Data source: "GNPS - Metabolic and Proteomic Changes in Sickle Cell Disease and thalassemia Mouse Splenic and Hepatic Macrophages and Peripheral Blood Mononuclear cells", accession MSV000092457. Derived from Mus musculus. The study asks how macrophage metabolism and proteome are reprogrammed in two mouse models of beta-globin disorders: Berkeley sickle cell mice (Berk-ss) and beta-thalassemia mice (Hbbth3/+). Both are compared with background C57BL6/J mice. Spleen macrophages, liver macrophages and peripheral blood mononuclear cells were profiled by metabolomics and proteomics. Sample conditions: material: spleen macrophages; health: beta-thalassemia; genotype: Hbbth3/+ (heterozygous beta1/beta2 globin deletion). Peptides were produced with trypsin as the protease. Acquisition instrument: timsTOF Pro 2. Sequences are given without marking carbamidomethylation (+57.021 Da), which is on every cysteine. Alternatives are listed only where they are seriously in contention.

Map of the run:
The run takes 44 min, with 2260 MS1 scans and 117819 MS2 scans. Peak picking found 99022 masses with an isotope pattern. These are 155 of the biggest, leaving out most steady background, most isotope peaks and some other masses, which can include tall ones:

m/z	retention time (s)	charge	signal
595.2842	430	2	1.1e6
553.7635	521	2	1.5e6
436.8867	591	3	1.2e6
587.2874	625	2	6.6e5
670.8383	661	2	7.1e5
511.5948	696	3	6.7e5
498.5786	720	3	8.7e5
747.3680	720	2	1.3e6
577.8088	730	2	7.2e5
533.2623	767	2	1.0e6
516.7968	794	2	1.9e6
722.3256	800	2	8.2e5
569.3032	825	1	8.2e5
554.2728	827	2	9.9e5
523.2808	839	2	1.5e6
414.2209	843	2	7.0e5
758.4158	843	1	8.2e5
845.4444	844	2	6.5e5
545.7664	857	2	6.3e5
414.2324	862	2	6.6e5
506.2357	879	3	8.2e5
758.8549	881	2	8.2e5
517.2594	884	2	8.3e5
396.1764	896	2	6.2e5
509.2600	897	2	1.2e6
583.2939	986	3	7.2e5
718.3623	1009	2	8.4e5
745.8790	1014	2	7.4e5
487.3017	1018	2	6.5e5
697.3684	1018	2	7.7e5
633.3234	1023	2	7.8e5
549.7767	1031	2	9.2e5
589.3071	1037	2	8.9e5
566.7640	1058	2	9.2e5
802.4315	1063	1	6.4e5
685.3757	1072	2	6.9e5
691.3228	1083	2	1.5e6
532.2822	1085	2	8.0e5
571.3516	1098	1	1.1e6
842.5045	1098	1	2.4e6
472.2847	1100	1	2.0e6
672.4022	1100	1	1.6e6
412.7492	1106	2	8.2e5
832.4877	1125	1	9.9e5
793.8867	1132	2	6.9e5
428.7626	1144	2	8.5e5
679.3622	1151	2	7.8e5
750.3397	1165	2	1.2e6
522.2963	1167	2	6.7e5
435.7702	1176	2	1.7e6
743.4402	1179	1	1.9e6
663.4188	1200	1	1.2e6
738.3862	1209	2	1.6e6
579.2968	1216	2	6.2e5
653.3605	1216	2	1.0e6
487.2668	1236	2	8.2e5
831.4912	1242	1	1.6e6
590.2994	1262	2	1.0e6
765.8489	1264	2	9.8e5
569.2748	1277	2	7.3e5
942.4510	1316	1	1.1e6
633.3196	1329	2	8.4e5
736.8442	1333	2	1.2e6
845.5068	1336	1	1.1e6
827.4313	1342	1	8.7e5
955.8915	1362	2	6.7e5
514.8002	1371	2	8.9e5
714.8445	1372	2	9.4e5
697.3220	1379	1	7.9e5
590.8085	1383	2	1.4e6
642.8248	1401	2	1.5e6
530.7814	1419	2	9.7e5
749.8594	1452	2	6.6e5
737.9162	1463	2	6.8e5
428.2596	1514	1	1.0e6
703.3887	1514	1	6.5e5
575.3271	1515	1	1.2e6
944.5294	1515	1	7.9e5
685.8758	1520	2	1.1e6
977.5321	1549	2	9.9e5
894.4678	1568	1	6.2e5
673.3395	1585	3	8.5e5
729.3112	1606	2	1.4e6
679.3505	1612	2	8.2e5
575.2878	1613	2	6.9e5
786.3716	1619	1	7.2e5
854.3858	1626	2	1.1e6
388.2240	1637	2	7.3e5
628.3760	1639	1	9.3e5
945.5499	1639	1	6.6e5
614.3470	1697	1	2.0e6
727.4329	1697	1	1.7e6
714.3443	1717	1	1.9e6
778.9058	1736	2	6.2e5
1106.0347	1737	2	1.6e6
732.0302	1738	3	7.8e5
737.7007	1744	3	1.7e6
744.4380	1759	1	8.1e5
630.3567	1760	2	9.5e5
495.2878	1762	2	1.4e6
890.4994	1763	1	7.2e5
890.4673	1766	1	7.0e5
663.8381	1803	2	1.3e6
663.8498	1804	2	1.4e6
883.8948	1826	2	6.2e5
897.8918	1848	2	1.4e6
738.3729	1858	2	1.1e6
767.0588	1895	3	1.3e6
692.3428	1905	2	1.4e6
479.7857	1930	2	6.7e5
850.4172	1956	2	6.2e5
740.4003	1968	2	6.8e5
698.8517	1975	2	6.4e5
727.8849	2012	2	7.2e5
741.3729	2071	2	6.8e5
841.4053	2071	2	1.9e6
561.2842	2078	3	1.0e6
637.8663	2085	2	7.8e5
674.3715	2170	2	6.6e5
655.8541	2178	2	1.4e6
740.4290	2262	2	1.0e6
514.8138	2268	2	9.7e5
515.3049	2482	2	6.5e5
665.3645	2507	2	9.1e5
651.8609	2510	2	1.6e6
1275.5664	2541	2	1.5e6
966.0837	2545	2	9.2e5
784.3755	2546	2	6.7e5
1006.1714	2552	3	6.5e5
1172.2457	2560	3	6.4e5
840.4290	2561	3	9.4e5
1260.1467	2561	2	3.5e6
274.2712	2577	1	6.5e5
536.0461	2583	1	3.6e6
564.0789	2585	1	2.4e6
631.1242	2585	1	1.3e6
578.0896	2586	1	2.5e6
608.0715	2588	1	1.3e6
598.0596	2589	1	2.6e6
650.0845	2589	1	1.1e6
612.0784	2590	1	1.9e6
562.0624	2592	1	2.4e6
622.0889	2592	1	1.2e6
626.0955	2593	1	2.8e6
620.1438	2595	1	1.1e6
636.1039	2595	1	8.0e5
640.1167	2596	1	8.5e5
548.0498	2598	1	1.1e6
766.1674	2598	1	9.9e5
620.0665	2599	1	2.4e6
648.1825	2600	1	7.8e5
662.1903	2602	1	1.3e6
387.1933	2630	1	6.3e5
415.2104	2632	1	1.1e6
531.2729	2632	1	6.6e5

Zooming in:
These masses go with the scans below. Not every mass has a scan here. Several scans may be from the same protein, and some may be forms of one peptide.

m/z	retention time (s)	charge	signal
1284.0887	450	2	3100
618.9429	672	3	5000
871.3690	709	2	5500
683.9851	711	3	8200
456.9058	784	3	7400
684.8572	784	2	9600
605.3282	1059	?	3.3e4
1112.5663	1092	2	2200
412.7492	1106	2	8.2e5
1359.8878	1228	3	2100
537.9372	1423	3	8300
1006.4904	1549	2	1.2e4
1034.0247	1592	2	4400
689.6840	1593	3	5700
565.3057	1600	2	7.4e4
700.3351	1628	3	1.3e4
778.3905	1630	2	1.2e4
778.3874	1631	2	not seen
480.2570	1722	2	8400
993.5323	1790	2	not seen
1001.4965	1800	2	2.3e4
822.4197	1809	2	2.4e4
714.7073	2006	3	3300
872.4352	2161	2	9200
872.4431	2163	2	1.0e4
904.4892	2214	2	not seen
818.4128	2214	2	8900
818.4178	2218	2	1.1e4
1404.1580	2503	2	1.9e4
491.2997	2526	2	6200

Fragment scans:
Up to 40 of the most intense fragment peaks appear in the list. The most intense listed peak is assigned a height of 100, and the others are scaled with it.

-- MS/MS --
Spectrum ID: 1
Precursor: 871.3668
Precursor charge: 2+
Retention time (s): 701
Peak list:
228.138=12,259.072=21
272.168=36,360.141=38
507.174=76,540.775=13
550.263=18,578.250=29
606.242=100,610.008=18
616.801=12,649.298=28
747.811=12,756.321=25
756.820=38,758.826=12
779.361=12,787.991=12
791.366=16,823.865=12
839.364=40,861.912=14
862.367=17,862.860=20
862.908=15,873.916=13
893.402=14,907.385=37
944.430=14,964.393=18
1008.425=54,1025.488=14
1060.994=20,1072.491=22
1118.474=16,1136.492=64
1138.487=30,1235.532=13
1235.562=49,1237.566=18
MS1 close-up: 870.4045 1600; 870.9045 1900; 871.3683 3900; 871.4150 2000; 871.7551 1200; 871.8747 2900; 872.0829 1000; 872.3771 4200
Assignments: [(272.168, "y2+"), (649.298, "y5+"), (907.385, "y7+"), (1008.425, "y8+"), (1136.492, "y9+"), (1235.562, "y10+"), (756.321, "y12++"), (360.141, "b3+"), (507.174, "b4+"), (606.242, "b5+"), (964.393, "b8+"), (944.430, "y8-CH4SO+"), (1072.491, "y9-CH4SO+"), (1118.474, "y9-H2O+"), (747.811, "y12-NH3++"), (578.250, "a5+"), (839.364, "precursor-CH4SO++"), (862.367, "precursor-H2O++"), (862.860, "precursor-NH3++"), (756.820, "y12++ isotope")]
Interpretation: TEEM[Oxidation]VQTEEM[Oxidation]ETPR
Match confidence: 0.99

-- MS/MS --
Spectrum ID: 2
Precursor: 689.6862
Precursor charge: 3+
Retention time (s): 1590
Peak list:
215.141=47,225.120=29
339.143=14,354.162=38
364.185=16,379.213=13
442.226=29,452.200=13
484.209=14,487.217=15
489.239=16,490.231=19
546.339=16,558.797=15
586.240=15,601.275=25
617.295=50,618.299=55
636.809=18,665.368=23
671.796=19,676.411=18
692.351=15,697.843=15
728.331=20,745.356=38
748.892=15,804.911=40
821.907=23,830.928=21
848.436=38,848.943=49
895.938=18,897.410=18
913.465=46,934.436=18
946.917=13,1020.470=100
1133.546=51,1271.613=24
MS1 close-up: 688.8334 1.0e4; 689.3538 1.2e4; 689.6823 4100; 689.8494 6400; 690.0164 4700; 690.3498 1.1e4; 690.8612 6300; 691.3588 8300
Assignments: [(489.239, "y4+"), (617.295, "y5+"), (745.356, "y6+"), (1020.470, "y9+"), (1133.546, "y10+"), (692.351, "y12++"), (748.892, "y13++"), (848.436, "y15++"), (728.331, "y6-NH3+"), (225.120, "b2-H2O+"), (354.162, "b3-H2O+"), (558.797, "b10-H2O++"), (215.141, "a2+"), (442.226, "int LEAQ"), (848.943, "y15++ isotope")]
Interpretation: ELEAQLLHLSSTQQEANR
Match confidence: 0.90

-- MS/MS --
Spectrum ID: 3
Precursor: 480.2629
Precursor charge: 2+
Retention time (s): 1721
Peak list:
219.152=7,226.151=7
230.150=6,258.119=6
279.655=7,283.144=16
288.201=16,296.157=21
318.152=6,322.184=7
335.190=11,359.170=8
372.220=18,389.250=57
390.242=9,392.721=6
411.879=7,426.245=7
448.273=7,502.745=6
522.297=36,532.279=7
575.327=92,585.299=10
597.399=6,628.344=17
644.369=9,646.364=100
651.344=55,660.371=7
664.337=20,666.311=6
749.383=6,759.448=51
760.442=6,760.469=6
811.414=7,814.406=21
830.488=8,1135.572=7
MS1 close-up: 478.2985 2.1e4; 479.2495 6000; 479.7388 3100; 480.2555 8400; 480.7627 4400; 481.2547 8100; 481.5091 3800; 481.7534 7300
Assignments: [(288.201, "y2+"), (389.250, "y3+"), (575.327, "y4+"), (646.364, "y5+"), (759.448, "y6+"), (830.488, "y7+"), (372.220, "y3-NH3+"), (279.655, "y4-NH3++"), (296.157, "b3-H2O+"), (359.170, "int AWT")]
Interpretation: EALAWTLR
Match confidence: 0.99

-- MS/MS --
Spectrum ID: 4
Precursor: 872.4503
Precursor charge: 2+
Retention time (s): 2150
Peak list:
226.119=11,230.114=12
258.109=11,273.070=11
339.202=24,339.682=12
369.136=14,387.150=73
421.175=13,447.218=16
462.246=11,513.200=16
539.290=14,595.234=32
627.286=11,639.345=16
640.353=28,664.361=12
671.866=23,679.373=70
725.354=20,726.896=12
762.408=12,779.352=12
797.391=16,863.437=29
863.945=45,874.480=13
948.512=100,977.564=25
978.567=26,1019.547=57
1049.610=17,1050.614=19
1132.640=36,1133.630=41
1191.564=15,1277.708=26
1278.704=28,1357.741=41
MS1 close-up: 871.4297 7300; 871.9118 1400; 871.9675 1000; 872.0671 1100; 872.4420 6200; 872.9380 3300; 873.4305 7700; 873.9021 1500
Assignments: [(664.361, "y6+"), (948.512, "y9+"), (1019.547, "y10+"), (1132.640, "y11+"), (1357.741, "y13+"), (679.373, "y13++"), (258.109, "b2+"), (387.150, "b3+"), (725.354, "b6+"), (369.136, "b3-H2O+"), (595.234, "b5-NH3+"), (779.352, "b7-NH3+"), (1191.564, "b11-H2O+"), (230.114, "a2+"), (863.437, "precursor-H2O++"), (863.945, "precursor-NH3++"), (226.119, "int PQ"), (339.202, "int PQL")]
Interpretation: QEEPQLAGNLEGFLAK
Match confidence: 0.90

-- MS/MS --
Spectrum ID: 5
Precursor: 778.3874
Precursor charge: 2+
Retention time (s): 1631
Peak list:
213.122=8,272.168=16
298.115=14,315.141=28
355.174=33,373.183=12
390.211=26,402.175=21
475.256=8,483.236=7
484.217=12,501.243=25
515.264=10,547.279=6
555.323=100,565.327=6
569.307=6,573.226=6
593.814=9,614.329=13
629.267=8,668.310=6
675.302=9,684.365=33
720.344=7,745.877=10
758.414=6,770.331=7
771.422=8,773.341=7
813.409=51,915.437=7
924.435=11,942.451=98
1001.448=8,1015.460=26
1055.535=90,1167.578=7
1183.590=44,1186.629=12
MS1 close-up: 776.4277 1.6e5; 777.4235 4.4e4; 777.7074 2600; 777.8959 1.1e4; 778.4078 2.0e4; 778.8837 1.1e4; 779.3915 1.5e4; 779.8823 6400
Assignments: [(272.168, "y2+"), (555.323, "y5+"), (684.365, "y6+"), (813.409, "y7+"), (942.451, "y8+"), (1055.535, "y9+"), (1183.590, "y10+"), (373.183, "b3+"), (501.243, "b4+"), (614.329, "b5+"), (1001.448, "b8+"), (924.435, "y8-H2O+"), (720.344, "y12-NH3++"), (355.174, "b3-H2O+"), (483.236, "b4-H2O+"), (484.217, "b4-NH3+"), (315.141, "int WQ"), (402.175, "int SWQ")]
Interpretation: VSWQIEEEPSVPR
Match confidence: 0.99

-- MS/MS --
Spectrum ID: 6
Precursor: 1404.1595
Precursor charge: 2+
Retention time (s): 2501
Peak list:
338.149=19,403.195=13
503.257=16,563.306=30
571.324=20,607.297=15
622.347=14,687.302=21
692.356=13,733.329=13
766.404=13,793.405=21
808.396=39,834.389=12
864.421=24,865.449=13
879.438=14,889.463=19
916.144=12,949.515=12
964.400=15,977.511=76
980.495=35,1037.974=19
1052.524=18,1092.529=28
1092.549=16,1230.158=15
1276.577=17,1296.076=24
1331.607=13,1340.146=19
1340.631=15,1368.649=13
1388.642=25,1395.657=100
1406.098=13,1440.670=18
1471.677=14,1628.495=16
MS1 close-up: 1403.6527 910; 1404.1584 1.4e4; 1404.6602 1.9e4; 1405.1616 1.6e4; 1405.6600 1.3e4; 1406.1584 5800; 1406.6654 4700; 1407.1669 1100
Assignments: [(563.306, "y5+"), (808.396, "y8+"), (879.438, "y9+"), (980.495, "y10+"), (793.405, "b6+"), (864.421, "b7+"), (977.511, "b8+"), (1092.549, "b9+"), (1368.649, "b11+"), (949.515, "a8+"), (1395.657, "precursor-NH3++")]
Interpretation: EKLCYVALDFEQEMATAASSSSLEK
Match confidence: 0.90

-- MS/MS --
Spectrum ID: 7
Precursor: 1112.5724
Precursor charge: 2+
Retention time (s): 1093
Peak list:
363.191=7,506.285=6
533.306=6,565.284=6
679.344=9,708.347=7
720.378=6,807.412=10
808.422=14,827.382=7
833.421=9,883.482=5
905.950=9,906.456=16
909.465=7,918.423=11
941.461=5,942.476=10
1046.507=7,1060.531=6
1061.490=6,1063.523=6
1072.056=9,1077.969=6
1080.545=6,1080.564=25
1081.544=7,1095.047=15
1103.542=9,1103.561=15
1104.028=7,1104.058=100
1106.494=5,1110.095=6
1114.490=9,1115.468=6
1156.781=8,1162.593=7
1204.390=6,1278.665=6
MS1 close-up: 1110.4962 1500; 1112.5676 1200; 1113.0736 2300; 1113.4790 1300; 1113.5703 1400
Assignments: [(833.421, "y7+"), (905.950, "y15++"), (941.461, "y16++"), (679.344, "b6+"), (807.412, "b7+"), (1063.523, "b9+"), (909.465, "y16-CH4SO++"), (918.423, "b8-NH3+"), (1046.507, "b9-NH3+"), (808.422, "b14-NH3++"), (1080.564, "precursor-CH4SO++"), (1103.561, "precursor-H2O++"), (1104.058, "precursor-NH3++"), (906.456, "y15++ isotope")]
Interpretation: QTIAHQQQQLTNLQM[Oxidation]AAQR
Match confidence: 0.90

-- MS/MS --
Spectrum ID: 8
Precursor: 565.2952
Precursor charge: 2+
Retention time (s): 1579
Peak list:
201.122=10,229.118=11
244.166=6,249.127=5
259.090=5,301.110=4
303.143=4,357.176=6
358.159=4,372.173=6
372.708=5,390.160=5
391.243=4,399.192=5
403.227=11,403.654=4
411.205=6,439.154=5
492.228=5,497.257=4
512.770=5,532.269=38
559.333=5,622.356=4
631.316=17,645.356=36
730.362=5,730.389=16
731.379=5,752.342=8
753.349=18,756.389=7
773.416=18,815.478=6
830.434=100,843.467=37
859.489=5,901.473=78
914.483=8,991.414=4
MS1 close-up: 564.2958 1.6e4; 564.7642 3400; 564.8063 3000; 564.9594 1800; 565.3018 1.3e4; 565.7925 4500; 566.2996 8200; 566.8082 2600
Assignments: [(403.227, "y3+"), (532.269, "y4+"), (645.356, "y5+"), (773.416, "y6+"), (830.434, "y7+"), (901.473, "y8+"), (229.118, "b2+"), (357.176, "b4+"), (756.389, "y6-NH3+"), (201.122, "a2+"), (259.090, "int EE"), (358.159, "int EEV"), (372.173, "int LEE")]
Interpretation: DLAGQLEEVR
Match confidence: 0.99

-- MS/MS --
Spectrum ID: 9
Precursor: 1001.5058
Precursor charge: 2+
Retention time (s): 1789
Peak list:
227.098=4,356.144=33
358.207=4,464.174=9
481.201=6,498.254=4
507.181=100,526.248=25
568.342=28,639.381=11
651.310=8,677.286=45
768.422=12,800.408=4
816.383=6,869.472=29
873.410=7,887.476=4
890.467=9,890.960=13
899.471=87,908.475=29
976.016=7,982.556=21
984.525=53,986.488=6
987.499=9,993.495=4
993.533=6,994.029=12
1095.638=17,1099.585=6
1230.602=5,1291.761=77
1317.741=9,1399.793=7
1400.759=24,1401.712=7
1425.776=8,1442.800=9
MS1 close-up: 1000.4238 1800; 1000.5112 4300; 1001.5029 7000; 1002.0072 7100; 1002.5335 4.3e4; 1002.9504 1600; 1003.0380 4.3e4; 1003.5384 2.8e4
Assignments: [(358.207, "y3+"), (568.342, "y5+"), (639.381, "y6+"), (768.422, "y7+"), (869.472, "y8+"), (982.556, "y9+"), (1095.638, "y10+"), (526.248, "b5+"), (498.254, "a5+")]
Interpretation: VAPEEHPM[Oxidation]LLTEAPLNPK
Match confidence: 0.90

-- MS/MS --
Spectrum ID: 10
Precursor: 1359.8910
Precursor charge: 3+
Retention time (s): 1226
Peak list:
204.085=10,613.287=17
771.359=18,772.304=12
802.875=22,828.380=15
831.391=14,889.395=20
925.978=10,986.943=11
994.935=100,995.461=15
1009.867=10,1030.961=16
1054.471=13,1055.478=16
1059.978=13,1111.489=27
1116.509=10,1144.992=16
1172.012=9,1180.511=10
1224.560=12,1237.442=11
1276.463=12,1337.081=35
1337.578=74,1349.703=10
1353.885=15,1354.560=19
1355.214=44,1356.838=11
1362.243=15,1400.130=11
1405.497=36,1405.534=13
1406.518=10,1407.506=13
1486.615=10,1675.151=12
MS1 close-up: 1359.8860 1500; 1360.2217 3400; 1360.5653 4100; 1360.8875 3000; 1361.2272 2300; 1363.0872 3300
Assignments: none made
Interpretation: no reliable match

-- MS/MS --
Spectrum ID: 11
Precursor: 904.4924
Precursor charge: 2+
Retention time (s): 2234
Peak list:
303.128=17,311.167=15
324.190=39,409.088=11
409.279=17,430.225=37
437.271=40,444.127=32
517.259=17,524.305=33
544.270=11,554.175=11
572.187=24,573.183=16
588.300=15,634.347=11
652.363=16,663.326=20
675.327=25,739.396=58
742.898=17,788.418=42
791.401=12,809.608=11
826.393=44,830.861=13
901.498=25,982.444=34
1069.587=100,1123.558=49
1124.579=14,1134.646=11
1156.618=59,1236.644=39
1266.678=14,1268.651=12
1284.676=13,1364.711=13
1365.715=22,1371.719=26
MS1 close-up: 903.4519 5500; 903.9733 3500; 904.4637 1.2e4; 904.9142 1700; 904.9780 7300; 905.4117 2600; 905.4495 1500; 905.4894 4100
Assignments: none made
Interpretation: unidentified

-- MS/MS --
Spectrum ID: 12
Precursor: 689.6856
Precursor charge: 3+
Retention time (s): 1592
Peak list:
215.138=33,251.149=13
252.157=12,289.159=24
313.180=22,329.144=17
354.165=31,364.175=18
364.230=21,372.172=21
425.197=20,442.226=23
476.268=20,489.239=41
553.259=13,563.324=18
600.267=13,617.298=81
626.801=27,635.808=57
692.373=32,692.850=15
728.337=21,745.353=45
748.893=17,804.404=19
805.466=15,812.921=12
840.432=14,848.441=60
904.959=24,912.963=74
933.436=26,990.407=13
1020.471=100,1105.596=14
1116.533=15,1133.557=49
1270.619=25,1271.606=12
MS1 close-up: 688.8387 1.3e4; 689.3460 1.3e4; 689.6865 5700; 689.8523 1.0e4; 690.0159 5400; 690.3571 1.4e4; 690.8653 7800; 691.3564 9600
Same precursor as scan 2 and at about the same time. Shared peaks include that scan's y4+, y5+, y6+, y9+, y10+, y13++ and y15++.
Assignments: [(289.159, "y2+"), (489.239, "y4+"), (617.298, "y5+"), (745.353, "y6+"), (933.436, "y8+"), (1020.471, "y9+"), (1133.557, "y10+"), (1270.619, "y11+"), (635.808, "y11++"), (748.893, "y13++"), (812.921, "y14++"), (848.441, "y15++"), (912.963, "y16++"), (372.172, "b3+"), (600.267, "y5-NH3+"), (728.337, "y6-NH3+"), (364.175, "y6-H2O++"), (1116.533, "y10-NH3+"), (626.801, "y11-H2O++"), (804.404, "y14-NH3++"), (354.165, "b3-H2O+"), (425.197, "b4-H2O+"), (553.259, "b5-H2O+"), (215.138, "a2+"), (251.149, "int LH"), (329.144, "int EAQ"), (442.226, "int LEAQ")]
Interpretation: ELEAQLLHLSSTQQEANR
Match confidence: 0.99

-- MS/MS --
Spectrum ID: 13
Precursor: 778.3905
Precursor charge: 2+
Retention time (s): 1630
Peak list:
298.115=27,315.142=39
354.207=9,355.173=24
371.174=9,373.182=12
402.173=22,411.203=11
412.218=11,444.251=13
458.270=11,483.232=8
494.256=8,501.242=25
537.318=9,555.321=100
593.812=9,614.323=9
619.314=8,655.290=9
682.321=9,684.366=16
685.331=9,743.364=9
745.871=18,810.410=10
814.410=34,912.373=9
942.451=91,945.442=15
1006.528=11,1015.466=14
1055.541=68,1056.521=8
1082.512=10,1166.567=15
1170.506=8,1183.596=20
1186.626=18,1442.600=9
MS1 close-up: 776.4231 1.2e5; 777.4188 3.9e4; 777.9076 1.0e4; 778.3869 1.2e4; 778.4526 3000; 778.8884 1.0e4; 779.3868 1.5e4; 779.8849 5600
The same precursor as scan 5 and at about the same time. Shared peaks include scan 5's b3+, b4+, b5+, y5+, y6+, y8+, y9+ and y10+.
Assignments: [(458.270, "y4+"), (555.321, "y5+"), (684.366, "y6+"), (942.451, "y8+"), (1055.541, "y9+"), (1183.596, "y10+"), (685.331, "y11++"), (373.182, "b3+"), (501.242, "b4+"), (614.323, "b5+"), (743.364, "b6+"), (354.207, "y3-NH3+"), (537.318, "y5-H2O+"), (1166.567, "y10-NH3+"), (355.173, "b3-H2O+"), (483.232, "b4-H2O+"), (315.142, "int WQ"), (402.173, "int SWQ")]
Interpretation: VSWQIEEEPSVPR
Match confidence: 0.99

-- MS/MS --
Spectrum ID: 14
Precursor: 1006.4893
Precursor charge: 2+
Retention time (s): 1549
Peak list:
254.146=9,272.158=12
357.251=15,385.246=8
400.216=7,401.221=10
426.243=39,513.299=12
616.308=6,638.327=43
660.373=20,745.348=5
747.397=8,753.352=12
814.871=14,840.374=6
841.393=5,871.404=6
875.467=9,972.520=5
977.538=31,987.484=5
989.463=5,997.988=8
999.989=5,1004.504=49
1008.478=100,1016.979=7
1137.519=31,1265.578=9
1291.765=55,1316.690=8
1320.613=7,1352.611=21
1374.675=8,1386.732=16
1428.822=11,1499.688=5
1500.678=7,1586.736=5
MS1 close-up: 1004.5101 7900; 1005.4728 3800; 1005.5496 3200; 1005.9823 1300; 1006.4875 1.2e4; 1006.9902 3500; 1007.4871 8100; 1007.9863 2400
Assignments: [(426.243, "y4+"), (638.327, "y6+"), (753.352, "y7+"), (840.374, "y8+"), (1008.478, "y10+"), (1137.519, "y11+"), (1265.578, "y12+"), (1352.611, "y13+"), (1499.688, "y14+"), (272.158, "b3+"), (385.246, "b4+"), (513.299, "b5+"), (660.373, "b6+"), (747.397, "b7+"), (875.467, "b8+"), (1004.504, "b9+"), (1374.675, "b13+"), (1586.736, "b15+"), (254.146, "b3-H2O+"), (987.484, "b9-NH3+"), (357.251, "a4+"), (997.988, "precursor-NH3++")]
Interpretation: ISALQFSQEPASDPDPGPR
Match confidence: 0.99

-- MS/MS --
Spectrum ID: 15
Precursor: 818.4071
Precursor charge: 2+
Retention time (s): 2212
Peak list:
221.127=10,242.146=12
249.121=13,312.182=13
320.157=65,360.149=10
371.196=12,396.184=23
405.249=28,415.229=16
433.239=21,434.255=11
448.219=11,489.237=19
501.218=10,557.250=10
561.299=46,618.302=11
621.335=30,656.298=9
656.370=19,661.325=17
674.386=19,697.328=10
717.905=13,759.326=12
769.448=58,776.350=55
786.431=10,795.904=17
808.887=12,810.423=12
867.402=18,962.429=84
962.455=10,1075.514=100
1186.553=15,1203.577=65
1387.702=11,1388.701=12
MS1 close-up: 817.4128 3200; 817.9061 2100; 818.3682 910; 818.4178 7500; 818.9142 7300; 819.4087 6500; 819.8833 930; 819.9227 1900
Assignments: [(489.237, "y4+"), (661.325, "y6+"), (776.350, "y7+"), (962.429, "y8+"), (1075.514, "y9+"), (1203.577, "y10+"), (1387.702, "y12+"), (249.121, "b2+"), (320.157, "b3+"), (433.239, "b4+"), (561.299, "b5+"), (674.386, "b6+"), (759.326, "y7-NH3+"), (1186.553, "y10-NH3+"), (415.229, "b4-H2O+"), (656.370, "b6-H2O+"), (221.127, "a2+"), (405.249, "a4+"), (1388.701, "y12+ isotope")]
Interpretation: TFALQLWDTAGQER
Match confidence: 0.99

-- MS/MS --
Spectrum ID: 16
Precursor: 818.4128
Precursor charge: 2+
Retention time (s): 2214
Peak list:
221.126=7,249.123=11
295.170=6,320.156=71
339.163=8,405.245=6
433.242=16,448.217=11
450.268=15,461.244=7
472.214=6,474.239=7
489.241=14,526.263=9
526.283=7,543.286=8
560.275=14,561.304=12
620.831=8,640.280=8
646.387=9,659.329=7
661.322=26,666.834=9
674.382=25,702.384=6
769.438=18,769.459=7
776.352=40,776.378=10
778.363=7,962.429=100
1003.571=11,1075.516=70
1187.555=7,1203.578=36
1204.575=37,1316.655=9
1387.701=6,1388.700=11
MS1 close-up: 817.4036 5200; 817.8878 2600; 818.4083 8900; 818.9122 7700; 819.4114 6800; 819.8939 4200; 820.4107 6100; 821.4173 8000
The same precursor as scan 15 and at about the same time. The peaks in common include that scan's b6+, y4+, y6+, y7+, y8+, y9+, y10+ and y12+.
Assignments: [(489.241, "y4+"), (560.275, "y5+"), (661.322, "y6+"), (776.352, "y7+"), (962.429, "y8+"), (1075.516, "y9+"), (1203.578, "y10+"), (1316.655, "y11+"), (1387.701, "y12+"), (249.123, "b2+"), (320.156, "b3+"), (433.242, "b4+"), (561.304, "b5+"), (674.382, "b6+"), (472.214, "y4-NH3+"), (543.286, "b5-H2O+"), (1187.555, "b11-NH3+"), (221.126, "a2+"), (646.387, "a6+"), (1204.575, "y10+ isotope")]
Interpretation: TFALQLWDTAGQER
Match confidence: 0.99

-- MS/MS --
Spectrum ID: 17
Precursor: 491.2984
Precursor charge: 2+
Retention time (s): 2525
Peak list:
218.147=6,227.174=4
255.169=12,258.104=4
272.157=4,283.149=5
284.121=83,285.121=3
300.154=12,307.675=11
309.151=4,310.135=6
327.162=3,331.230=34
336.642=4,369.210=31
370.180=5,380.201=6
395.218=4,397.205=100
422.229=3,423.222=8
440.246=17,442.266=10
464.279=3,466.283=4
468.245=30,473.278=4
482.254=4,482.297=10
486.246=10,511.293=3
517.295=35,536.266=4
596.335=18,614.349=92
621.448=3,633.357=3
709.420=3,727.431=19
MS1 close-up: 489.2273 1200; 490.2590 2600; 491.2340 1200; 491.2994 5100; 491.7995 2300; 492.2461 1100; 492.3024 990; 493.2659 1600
Assignments: none made
Interpretation: unidentified

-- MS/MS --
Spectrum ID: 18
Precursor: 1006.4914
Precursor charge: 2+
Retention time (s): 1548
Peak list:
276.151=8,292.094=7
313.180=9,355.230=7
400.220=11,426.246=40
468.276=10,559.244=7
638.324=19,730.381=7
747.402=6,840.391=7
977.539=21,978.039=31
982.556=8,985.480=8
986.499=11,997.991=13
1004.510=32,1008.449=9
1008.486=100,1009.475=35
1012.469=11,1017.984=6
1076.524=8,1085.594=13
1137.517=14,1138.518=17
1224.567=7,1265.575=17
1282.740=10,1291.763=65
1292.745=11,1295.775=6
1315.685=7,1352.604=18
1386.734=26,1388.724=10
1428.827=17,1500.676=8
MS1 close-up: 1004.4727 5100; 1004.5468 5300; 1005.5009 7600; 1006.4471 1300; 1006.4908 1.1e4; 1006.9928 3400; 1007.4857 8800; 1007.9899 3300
Same precursor as scan 14 and at about the same time. Shared peaks include that scan's b9+, y4+, y6+, y8+, y10+, y11+, y12+ and y13+.
Assignments: [(426.246, "y4+"), (638.324, "y6+"), (840.391, "y8+"), (1008.486, "y10+"), (1137.517, "y11+"), (1265.575, "y12+"), (1352.604, "y13+"), (747.402, "b7+"), (1004.510, "b9+"), (730.381, "b7-NH3+"), (986.499, "b9-H2O+"), (997.991, "precursor-NH3++"), (400.220, "int SALQ"), (1138.518, "y11+ isotope")]
Interpretation: ISALQFSQEPASDPDPGPR
Match confidence: 0.90

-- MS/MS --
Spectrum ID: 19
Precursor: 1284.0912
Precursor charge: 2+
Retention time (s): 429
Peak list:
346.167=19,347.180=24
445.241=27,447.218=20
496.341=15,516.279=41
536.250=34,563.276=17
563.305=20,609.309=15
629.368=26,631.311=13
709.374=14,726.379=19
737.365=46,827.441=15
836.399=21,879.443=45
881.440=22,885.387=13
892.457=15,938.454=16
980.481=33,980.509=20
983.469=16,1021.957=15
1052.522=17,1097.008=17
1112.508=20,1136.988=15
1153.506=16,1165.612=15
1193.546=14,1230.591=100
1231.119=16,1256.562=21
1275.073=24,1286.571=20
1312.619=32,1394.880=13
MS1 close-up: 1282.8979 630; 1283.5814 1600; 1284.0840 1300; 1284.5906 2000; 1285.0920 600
Assignments: [(563.305, "y5+"), (737.365, "y7+"), (879.443, "y9+"), (980.481, "y10+"), (536.250, "b4+"), (1275.073, "precursor-NH3++")]
Interpretation: LCYVALDFEQEM[Oxidation]ATAASSSSLEK via the M+1 peak
Match confidence: 0.60

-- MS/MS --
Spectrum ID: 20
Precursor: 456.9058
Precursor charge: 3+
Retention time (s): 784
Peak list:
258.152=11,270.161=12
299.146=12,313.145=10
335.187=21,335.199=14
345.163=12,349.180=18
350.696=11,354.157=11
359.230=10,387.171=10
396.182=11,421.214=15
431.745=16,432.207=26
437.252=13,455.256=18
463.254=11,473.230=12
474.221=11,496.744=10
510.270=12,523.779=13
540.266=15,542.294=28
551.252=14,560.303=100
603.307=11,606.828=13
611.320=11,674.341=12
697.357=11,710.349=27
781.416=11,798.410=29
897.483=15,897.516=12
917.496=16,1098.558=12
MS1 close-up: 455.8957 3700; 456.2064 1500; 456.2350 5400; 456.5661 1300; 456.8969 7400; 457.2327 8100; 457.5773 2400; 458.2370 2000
Assignments: [(335.187, "y3+"), (463.254, "y4+"), (560.303, "y5+"), (697.357, "y6+"), (349.180, "y6++"), (798.410, "y7+"), (897.483, "y8+"), (542.294, "y5-H2O+")]
Interpretation: ASLAEVTHPQSTK
Match confidence: 0.99

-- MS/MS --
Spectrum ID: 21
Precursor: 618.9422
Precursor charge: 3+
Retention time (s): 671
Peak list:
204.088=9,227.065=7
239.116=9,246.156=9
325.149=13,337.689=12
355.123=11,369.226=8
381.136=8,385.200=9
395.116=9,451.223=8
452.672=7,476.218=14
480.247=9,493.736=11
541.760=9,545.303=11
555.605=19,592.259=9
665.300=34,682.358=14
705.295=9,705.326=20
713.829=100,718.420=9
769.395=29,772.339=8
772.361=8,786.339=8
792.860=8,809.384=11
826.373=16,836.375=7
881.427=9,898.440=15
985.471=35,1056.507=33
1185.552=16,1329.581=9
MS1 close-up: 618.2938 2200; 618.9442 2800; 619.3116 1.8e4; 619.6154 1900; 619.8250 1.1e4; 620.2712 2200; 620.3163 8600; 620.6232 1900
Assignments: [(246.156, "y2+"), (545.303, "y5+"), (682.358, "y6+"), (769.395, "y7+"), (385.200, "y7++"), (898.440, "y8+"), (985.471, "y9+"), (1056.507, "y10+"), (1185.552, "y11+"), (665.300, "y13++"), (713.829, "y14++"), (705.326, "y14-NH3++"), (826.373, "y16-H2O++")]
Interpretation: GQQDPGSEASESHGLEAR
Match confidence: 0.99

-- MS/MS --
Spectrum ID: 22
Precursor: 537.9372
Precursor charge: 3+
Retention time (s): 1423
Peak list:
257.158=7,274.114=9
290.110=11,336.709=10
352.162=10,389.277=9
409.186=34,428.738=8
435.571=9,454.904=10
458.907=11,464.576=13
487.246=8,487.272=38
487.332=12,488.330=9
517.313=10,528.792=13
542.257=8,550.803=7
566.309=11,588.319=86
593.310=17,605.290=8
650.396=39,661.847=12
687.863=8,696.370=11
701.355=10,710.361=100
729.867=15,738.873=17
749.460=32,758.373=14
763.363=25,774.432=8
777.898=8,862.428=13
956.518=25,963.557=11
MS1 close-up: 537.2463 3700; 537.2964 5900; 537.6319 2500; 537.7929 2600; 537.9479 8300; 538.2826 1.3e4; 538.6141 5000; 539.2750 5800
Assignments: [(336.709, "y5++"), (487.272, "y8++"), (588.319, "y10++"), (661.847, "y11++"), (696.370, "y12++"), (464.576, "y12+++"), (777.898, "y13++"), (290.110, "b3+"), (257.158, "y2-NH3+"), (956.518, "y8-NH3+"), (528.792, "y9-H2O++"), (687.863, "y12-NH3++"), (710.361, "b13-H2O++")]
Interpretation: GYS[Dehydrated]FTTTAEREIVR
Match confidence: 0.35

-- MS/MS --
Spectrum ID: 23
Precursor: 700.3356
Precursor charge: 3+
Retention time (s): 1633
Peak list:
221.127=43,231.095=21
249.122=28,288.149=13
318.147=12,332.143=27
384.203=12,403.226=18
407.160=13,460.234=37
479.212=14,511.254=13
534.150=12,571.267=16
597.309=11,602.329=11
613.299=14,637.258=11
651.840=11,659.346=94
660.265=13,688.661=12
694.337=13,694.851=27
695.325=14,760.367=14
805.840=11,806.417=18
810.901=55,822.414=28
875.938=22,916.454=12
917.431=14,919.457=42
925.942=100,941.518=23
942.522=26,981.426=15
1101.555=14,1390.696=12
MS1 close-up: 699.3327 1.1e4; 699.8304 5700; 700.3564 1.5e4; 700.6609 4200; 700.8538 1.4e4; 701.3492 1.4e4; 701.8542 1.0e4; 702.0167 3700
Assignments: [(659.346, "y5+"), (941.518, "y8+"), (1101.555, "y9+"), (694.851, "y12++"), (760.367, "y13++"), (810.901, "y14++"), (925.942, "y16++"), (249.122, "b2+"), (479.212, "b4+"), (221.127, "a2+"), (694.337, "precursor-H2O+++"), (231.095, "int TE"), (332.143, "int TET"), (407.160, "int TMSS"), (942.522, "y8+ isotope")]
Interpretation: TFTETMSSLCPGKPWQTK
Match confidence: 0.90

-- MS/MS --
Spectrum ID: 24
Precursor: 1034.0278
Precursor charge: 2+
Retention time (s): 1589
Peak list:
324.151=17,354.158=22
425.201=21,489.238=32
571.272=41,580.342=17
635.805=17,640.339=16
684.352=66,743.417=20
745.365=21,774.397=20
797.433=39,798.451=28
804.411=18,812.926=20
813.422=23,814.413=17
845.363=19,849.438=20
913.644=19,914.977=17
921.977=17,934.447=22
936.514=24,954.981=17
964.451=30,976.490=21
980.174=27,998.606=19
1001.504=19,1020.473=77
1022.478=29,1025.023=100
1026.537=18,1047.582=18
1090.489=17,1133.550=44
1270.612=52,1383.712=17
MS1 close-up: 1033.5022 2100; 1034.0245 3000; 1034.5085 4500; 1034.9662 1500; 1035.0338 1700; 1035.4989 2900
Same neutral mass as scan 2, in a different charge state and at about the same time. Shared peaks include scan 2's y4+, y6+, y9+ and y10+.
Assignments: [(489.238, "y4+"), (745.365, "y6+"), (1020.473, "y9+"), (1133.550, "y10+"), (1270.612, "y11+"), (635.805, "y11++"), (1383.712, "y12+"), (812.926, "y14++"), (571.272, "b5+"), (684.352, "b6+"), (797.433, "b7+"), (1047.582, "b9+"), (804.411, "y14-NH3++"), (425.201, "b4-H2O+"), (1025.023, "precursor-H2O++"), (813.422, "y14++ isotope")]
Interpretation: ELEAQLLHLSSTQQEANR
Match confidence: 0.90

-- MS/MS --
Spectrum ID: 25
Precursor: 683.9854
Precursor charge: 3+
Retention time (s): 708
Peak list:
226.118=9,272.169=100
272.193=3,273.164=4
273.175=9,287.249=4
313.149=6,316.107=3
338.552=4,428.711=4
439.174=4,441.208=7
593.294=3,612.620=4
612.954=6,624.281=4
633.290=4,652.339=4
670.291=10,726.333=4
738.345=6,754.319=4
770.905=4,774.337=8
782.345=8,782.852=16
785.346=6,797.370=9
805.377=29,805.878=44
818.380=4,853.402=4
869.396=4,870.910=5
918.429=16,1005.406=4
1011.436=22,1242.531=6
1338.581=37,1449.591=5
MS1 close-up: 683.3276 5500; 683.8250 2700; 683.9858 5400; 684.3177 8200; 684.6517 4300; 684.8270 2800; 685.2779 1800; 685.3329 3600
Assignments: [(272.169, "y2+"), (428.711, "y7++"), (805.377, "y14++"), (869.396, "y15++"), (313.149, "b4+"), (441.208, "b5+"), (633.290, "y11-NH3++"), (226.118, "int GAP"), (805.878, "y14++ isotope")]
Interpretation: SGAPQPTEPEAESRPEDPR
Match confidence: 0.60

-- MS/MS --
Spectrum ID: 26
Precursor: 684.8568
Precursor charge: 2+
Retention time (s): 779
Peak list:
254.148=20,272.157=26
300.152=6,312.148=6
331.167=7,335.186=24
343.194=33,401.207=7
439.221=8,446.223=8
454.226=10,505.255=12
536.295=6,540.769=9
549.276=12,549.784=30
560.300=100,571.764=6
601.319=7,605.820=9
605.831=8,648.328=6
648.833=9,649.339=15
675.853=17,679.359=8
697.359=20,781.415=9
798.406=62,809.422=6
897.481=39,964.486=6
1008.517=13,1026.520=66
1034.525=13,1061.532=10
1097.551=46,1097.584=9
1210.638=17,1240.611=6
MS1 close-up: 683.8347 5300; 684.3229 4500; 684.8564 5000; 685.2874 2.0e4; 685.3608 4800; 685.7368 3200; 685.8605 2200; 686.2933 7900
Same neutral mass as scan 20, at another charge and at about the same time. Shared peaks include that scan's y3+, y5+, y6+, y7+ and y8+.
Assignments: [(335.186, "y3+"), (560.300, "y5+"), (697.359, "y6+"), (798.406, "y7+"), (897.481, "y8+"), (1026.520, "y9+"), (1097.551, "y10+"), (549.276, "y10++"), (1210.638, "y11+"), (605.820, "y11++"), (649.339, "y12++"), (272.157, "b3+"), (343.194, "b4+"), (809.422, "b8+"), (1034.525, "b10+"), (446.223, "y4-NH3+"), (679.359, "y6-H2O+"), (1008.517, "y9-H2O+"), (505.255, "y9-NH3++"), (540.769, "y10-NH3++"), (254.148, "b3-H2O+"), (454.226, "b5-H2O+"), (781.415, "a8+"), (675.853, "precursor-H2O++"), (300.152, "int AEV")]
Interpretation: ASLAEVTHPQSTK
Match confidence: 0.99

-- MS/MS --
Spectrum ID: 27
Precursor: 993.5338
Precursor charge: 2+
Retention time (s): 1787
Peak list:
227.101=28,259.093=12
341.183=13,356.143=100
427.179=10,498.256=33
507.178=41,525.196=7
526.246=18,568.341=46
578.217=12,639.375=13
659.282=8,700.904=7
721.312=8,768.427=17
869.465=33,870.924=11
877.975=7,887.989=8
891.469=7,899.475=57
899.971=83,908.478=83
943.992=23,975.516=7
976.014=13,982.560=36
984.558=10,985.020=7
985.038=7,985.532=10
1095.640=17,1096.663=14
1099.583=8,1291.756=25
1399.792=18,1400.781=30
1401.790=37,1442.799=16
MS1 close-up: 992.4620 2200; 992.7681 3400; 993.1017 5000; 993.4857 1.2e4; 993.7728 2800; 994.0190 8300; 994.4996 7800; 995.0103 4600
Relative to scan 9, the neutral mass is about 15.94 Da lighter. Shared peaks include scan 9's b5+, y5+, y6+, y7+, y8+, y9+ and y10+.
Assignments: [(568.341, "y5+"), (639.375, "y6+"), (768.427, "y7+"), (869.465, "y8+"), (982.560, "y9+"), (1095.640, "y10+"), (908.478, "y16++"), (943.992, "y17++"), (526.246, "b5+"), (341.183, "y3-NH3+"), (1442.799, "y13-H2O+"), (899.475, "y16-H2O++"), (899.971, "y16-NH3++"), (498.256, "a5+"), (985.020, "precursor-NH3++"), (227.101, "int PE"), (259.093, "int EE"), (356.143, "int PEE"), (427.179, "int APEE")]
Interpretation: VAPEEHPMLLTEAPLNPK
Match confidence: 0.90

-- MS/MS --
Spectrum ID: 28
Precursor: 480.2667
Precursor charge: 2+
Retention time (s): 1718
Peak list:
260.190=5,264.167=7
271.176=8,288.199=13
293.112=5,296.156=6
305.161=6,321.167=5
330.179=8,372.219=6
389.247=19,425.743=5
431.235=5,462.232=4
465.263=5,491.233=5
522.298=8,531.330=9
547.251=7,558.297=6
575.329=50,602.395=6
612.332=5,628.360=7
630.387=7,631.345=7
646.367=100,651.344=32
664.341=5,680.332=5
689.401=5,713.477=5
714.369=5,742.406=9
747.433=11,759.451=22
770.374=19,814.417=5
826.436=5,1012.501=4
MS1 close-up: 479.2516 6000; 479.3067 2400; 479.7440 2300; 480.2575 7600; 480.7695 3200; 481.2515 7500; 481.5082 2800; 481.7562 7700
The same precursor as scan 3 and at about the same time. Shared peaks include scan 3's y2+, y3+, y4+, y5+ and y6+.
Assignments: [(288.199, "y2+"), (389.247, "y3+"), (575.329, "y4+"), (646.367, "y5+"), (759.451, "y6+"), (271.176, "y2-NH3+"), (372.219, "y3-NH3+"), (558.297, "y4-NH3+"), (628.360, "y5-H2O+"), (296.156, "b3-H2O+")]
Interpretation: EALAWTLR
Match confidence: 0.99

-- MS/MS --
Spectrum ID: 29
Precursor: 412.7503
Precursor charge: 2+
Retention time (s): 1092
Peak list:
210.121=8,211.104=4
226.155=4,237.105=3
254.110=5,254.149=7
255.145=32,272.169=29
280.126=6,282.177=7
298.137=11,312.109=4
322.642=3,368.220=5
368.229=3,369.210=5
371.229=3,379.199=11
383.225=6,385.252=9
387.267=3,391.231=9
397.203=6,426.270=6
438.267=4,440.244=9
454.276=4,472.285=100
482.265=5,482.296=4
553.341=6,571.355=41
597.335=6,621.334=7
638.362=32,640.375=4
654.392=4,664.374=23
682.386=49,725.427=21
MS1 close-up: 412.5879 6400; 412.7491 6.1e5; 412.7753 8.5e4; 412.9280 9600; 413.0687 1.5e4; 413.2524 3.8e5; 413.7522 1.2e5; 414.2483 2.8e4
Assignments: [(272.169, "y2+"), (385.252, "y3+"), (553.341, "y5+"), (369.210, "b4+"), (440.244, "b5+"), (255.145, "y2-NH3+"), (368.229, "y3-NH3+"), (254.149, "b3-H2O+")]
Interpretation: TVAPALPR
Match confidence: 0.90

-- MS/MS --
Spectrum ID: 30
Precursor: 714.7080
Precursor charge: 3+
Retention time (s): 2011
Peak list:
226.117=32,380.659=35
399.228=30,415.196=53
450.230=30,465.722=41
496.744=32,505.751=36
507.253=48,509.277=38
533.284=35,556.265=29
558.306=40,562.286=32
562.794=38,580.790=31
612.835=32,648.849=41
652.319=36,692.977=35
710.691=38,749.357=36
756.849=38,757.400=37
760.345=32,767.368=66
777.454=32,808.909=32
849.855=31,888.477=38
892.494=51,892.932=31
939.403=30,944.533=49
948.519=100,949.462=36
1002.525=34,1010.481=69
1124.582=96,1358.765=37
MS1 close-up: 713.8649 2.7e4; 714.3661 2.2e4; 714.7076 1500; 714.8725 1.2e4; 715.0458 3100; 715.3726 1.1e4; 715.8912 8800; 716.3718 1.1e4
Assignments: [(777.454, "y7+"), (948.519, "y9+"), (399.228, "b3+"), (1010.481, "b8+"), (505.751, "b8++"), (562.286, "b9++"), (1002.525, "y10-NH3+"), (558.306, "y11-NH3++"), (509.277, "b4-H2O+"), (767.368, "b6-H2O+"), (496.744, "b8-H2O++")]
Interpretation: ELRQEEPQLAGNLEGFLAK
Match confidence: 0.90

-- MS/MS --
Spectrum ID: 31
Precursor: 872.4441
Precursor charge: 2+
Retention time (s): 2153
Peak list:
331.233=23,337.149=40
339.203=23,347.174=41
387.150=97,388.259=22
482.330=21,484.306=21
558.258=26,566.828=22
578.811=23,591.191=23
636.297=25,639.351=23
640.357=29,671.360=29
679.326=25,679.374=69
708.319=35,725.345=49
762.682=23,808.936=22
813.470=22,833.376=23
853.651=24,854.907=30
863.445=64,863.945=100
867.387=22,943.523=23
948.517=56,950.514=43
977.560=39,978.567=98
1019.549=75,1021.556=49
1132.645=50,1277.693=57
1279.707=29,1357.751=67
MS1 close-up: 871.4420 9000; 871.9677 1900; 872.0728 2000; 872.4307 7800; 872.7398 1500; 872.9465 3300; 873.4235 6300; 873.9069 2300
The same precursor as scan 4 and at about the same time. The peaks in common include that scan's b3+, b6+, y9+, y10+, y11+, y13+ and y13++.
Assignments: [(331.233, "y3+"), (948.517, "y9+"), (1019.549, "y10+"), (1132.645, "y11+"), (566.828, "y11++"), (1357.751, "y13+"), (679.374, "y13++"), (387.150, "b3+"), (725.345, "b6+"), (708.319, "b6-NH3+"), (863.445, "precursor-H2O++"), (863.945, "precursor-NH3++"), (339.203, "int PQL")]
Interpretation: QEEPQLAGNLEGFLAK
Match confidence: 0.90

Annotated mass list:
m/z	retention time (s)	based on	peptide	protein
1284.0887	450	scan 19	LCYVALDFEQEM[Oxidation]ATAASSSSLEK via the M+1 peak (uncertain)	Actg1 (or a close relative), if the peptide is right
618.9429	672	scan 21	GQQDPGSEASESHGLEAR	Rab44
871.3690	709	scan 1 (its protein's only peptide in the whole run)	TEEM[Oxidation]VQTEEM[Oxidation]ETPR	Bag1 (rests on one peptide)
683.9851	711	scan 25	SGAPQPTEPEAESRPEDPR (uncertain)	Rab44, if the peptide is right
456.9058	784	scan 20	ASLAEVTHPQSTK	Rab44
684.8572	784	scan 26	ASLAEVTHPQSTK	Rab44
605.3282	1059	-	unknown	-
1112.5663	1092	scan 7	QTIAHQQQQLTNLQM[Oxidation]AAQR	a variant or close relative of Puf60
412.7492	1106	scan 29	TVAPALPR	Lnpk
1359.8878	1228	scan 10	unknown	-
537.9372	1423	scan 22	GYS[Dehydrated]FTTTAEREIVR (only a guess)	Actg1 (or a close relative), if the peptide is right
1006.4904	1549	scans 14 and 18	ISALQFSQEPASDPDPGPR	Rab44
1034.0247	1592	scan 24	ELEAQLLHLSSTQQEANR	Rab44
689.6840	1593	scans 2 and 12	ELEAQLLHLSSTQQEANR	Rab44
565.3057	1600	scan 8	DLAGQLEEVR	Rab44
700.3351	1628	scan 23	TFTETMSSLCPGKPWQTK	Myg1
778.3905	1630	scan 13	VSWQIEEEPSVPR	Rab44
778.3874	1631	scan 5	VSWQIEEEPSVPR	Rab44
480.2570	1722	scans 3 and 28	EALAWTLR	Rab44
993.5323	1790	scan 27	VAPEEHPMLLTEAPLNPK	a variant or close relative of Actg1
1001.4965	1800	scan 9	VAPEEHPM[Oxidation]LLTEAPLNPK	a variant or close relative of Actg1
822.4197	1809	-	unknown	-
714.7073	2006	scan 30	ELRQEEPQLAGNLEGFLAK	Rab44
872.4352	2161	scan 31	QEEPQLAGNLEGFLAK	Rab44
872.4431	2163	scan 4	QEEPQLAGNLEGFLAK	Rab44
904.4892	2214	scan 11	unknown	-
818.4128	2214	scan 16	TFALQLWDTAGQER	Rab44
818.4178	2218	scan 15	TFALQLWDTAGQER	Rab44
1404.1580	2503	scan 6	EKLCYVALDFEQEMATAASSSSLEK	Actg1 (or a close relative)
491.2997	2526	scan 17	unknown	-

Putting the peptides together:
- Scans 2, 3, 4, 5, 8, 12, 13, 14, 15, 16, 18, 20, 21, 24, 26, 28, 30 and 31: 10 peptides of Ras-related protein Rab-44 (Rab44, Q8CB87). These scans cover residues 174-192, 205-212, 275-292, 303-312, 331-343, 416-434, 645-662, 833-846 and 955-967 of its 973 residues. Scan 25 may belong here too.
- Scans 6, 9 and 27: 2 peptides of Actin, cytoplasmic 2 (Actg1, P63260) or of its close relatives. Scans 19 and 22 may belong here too.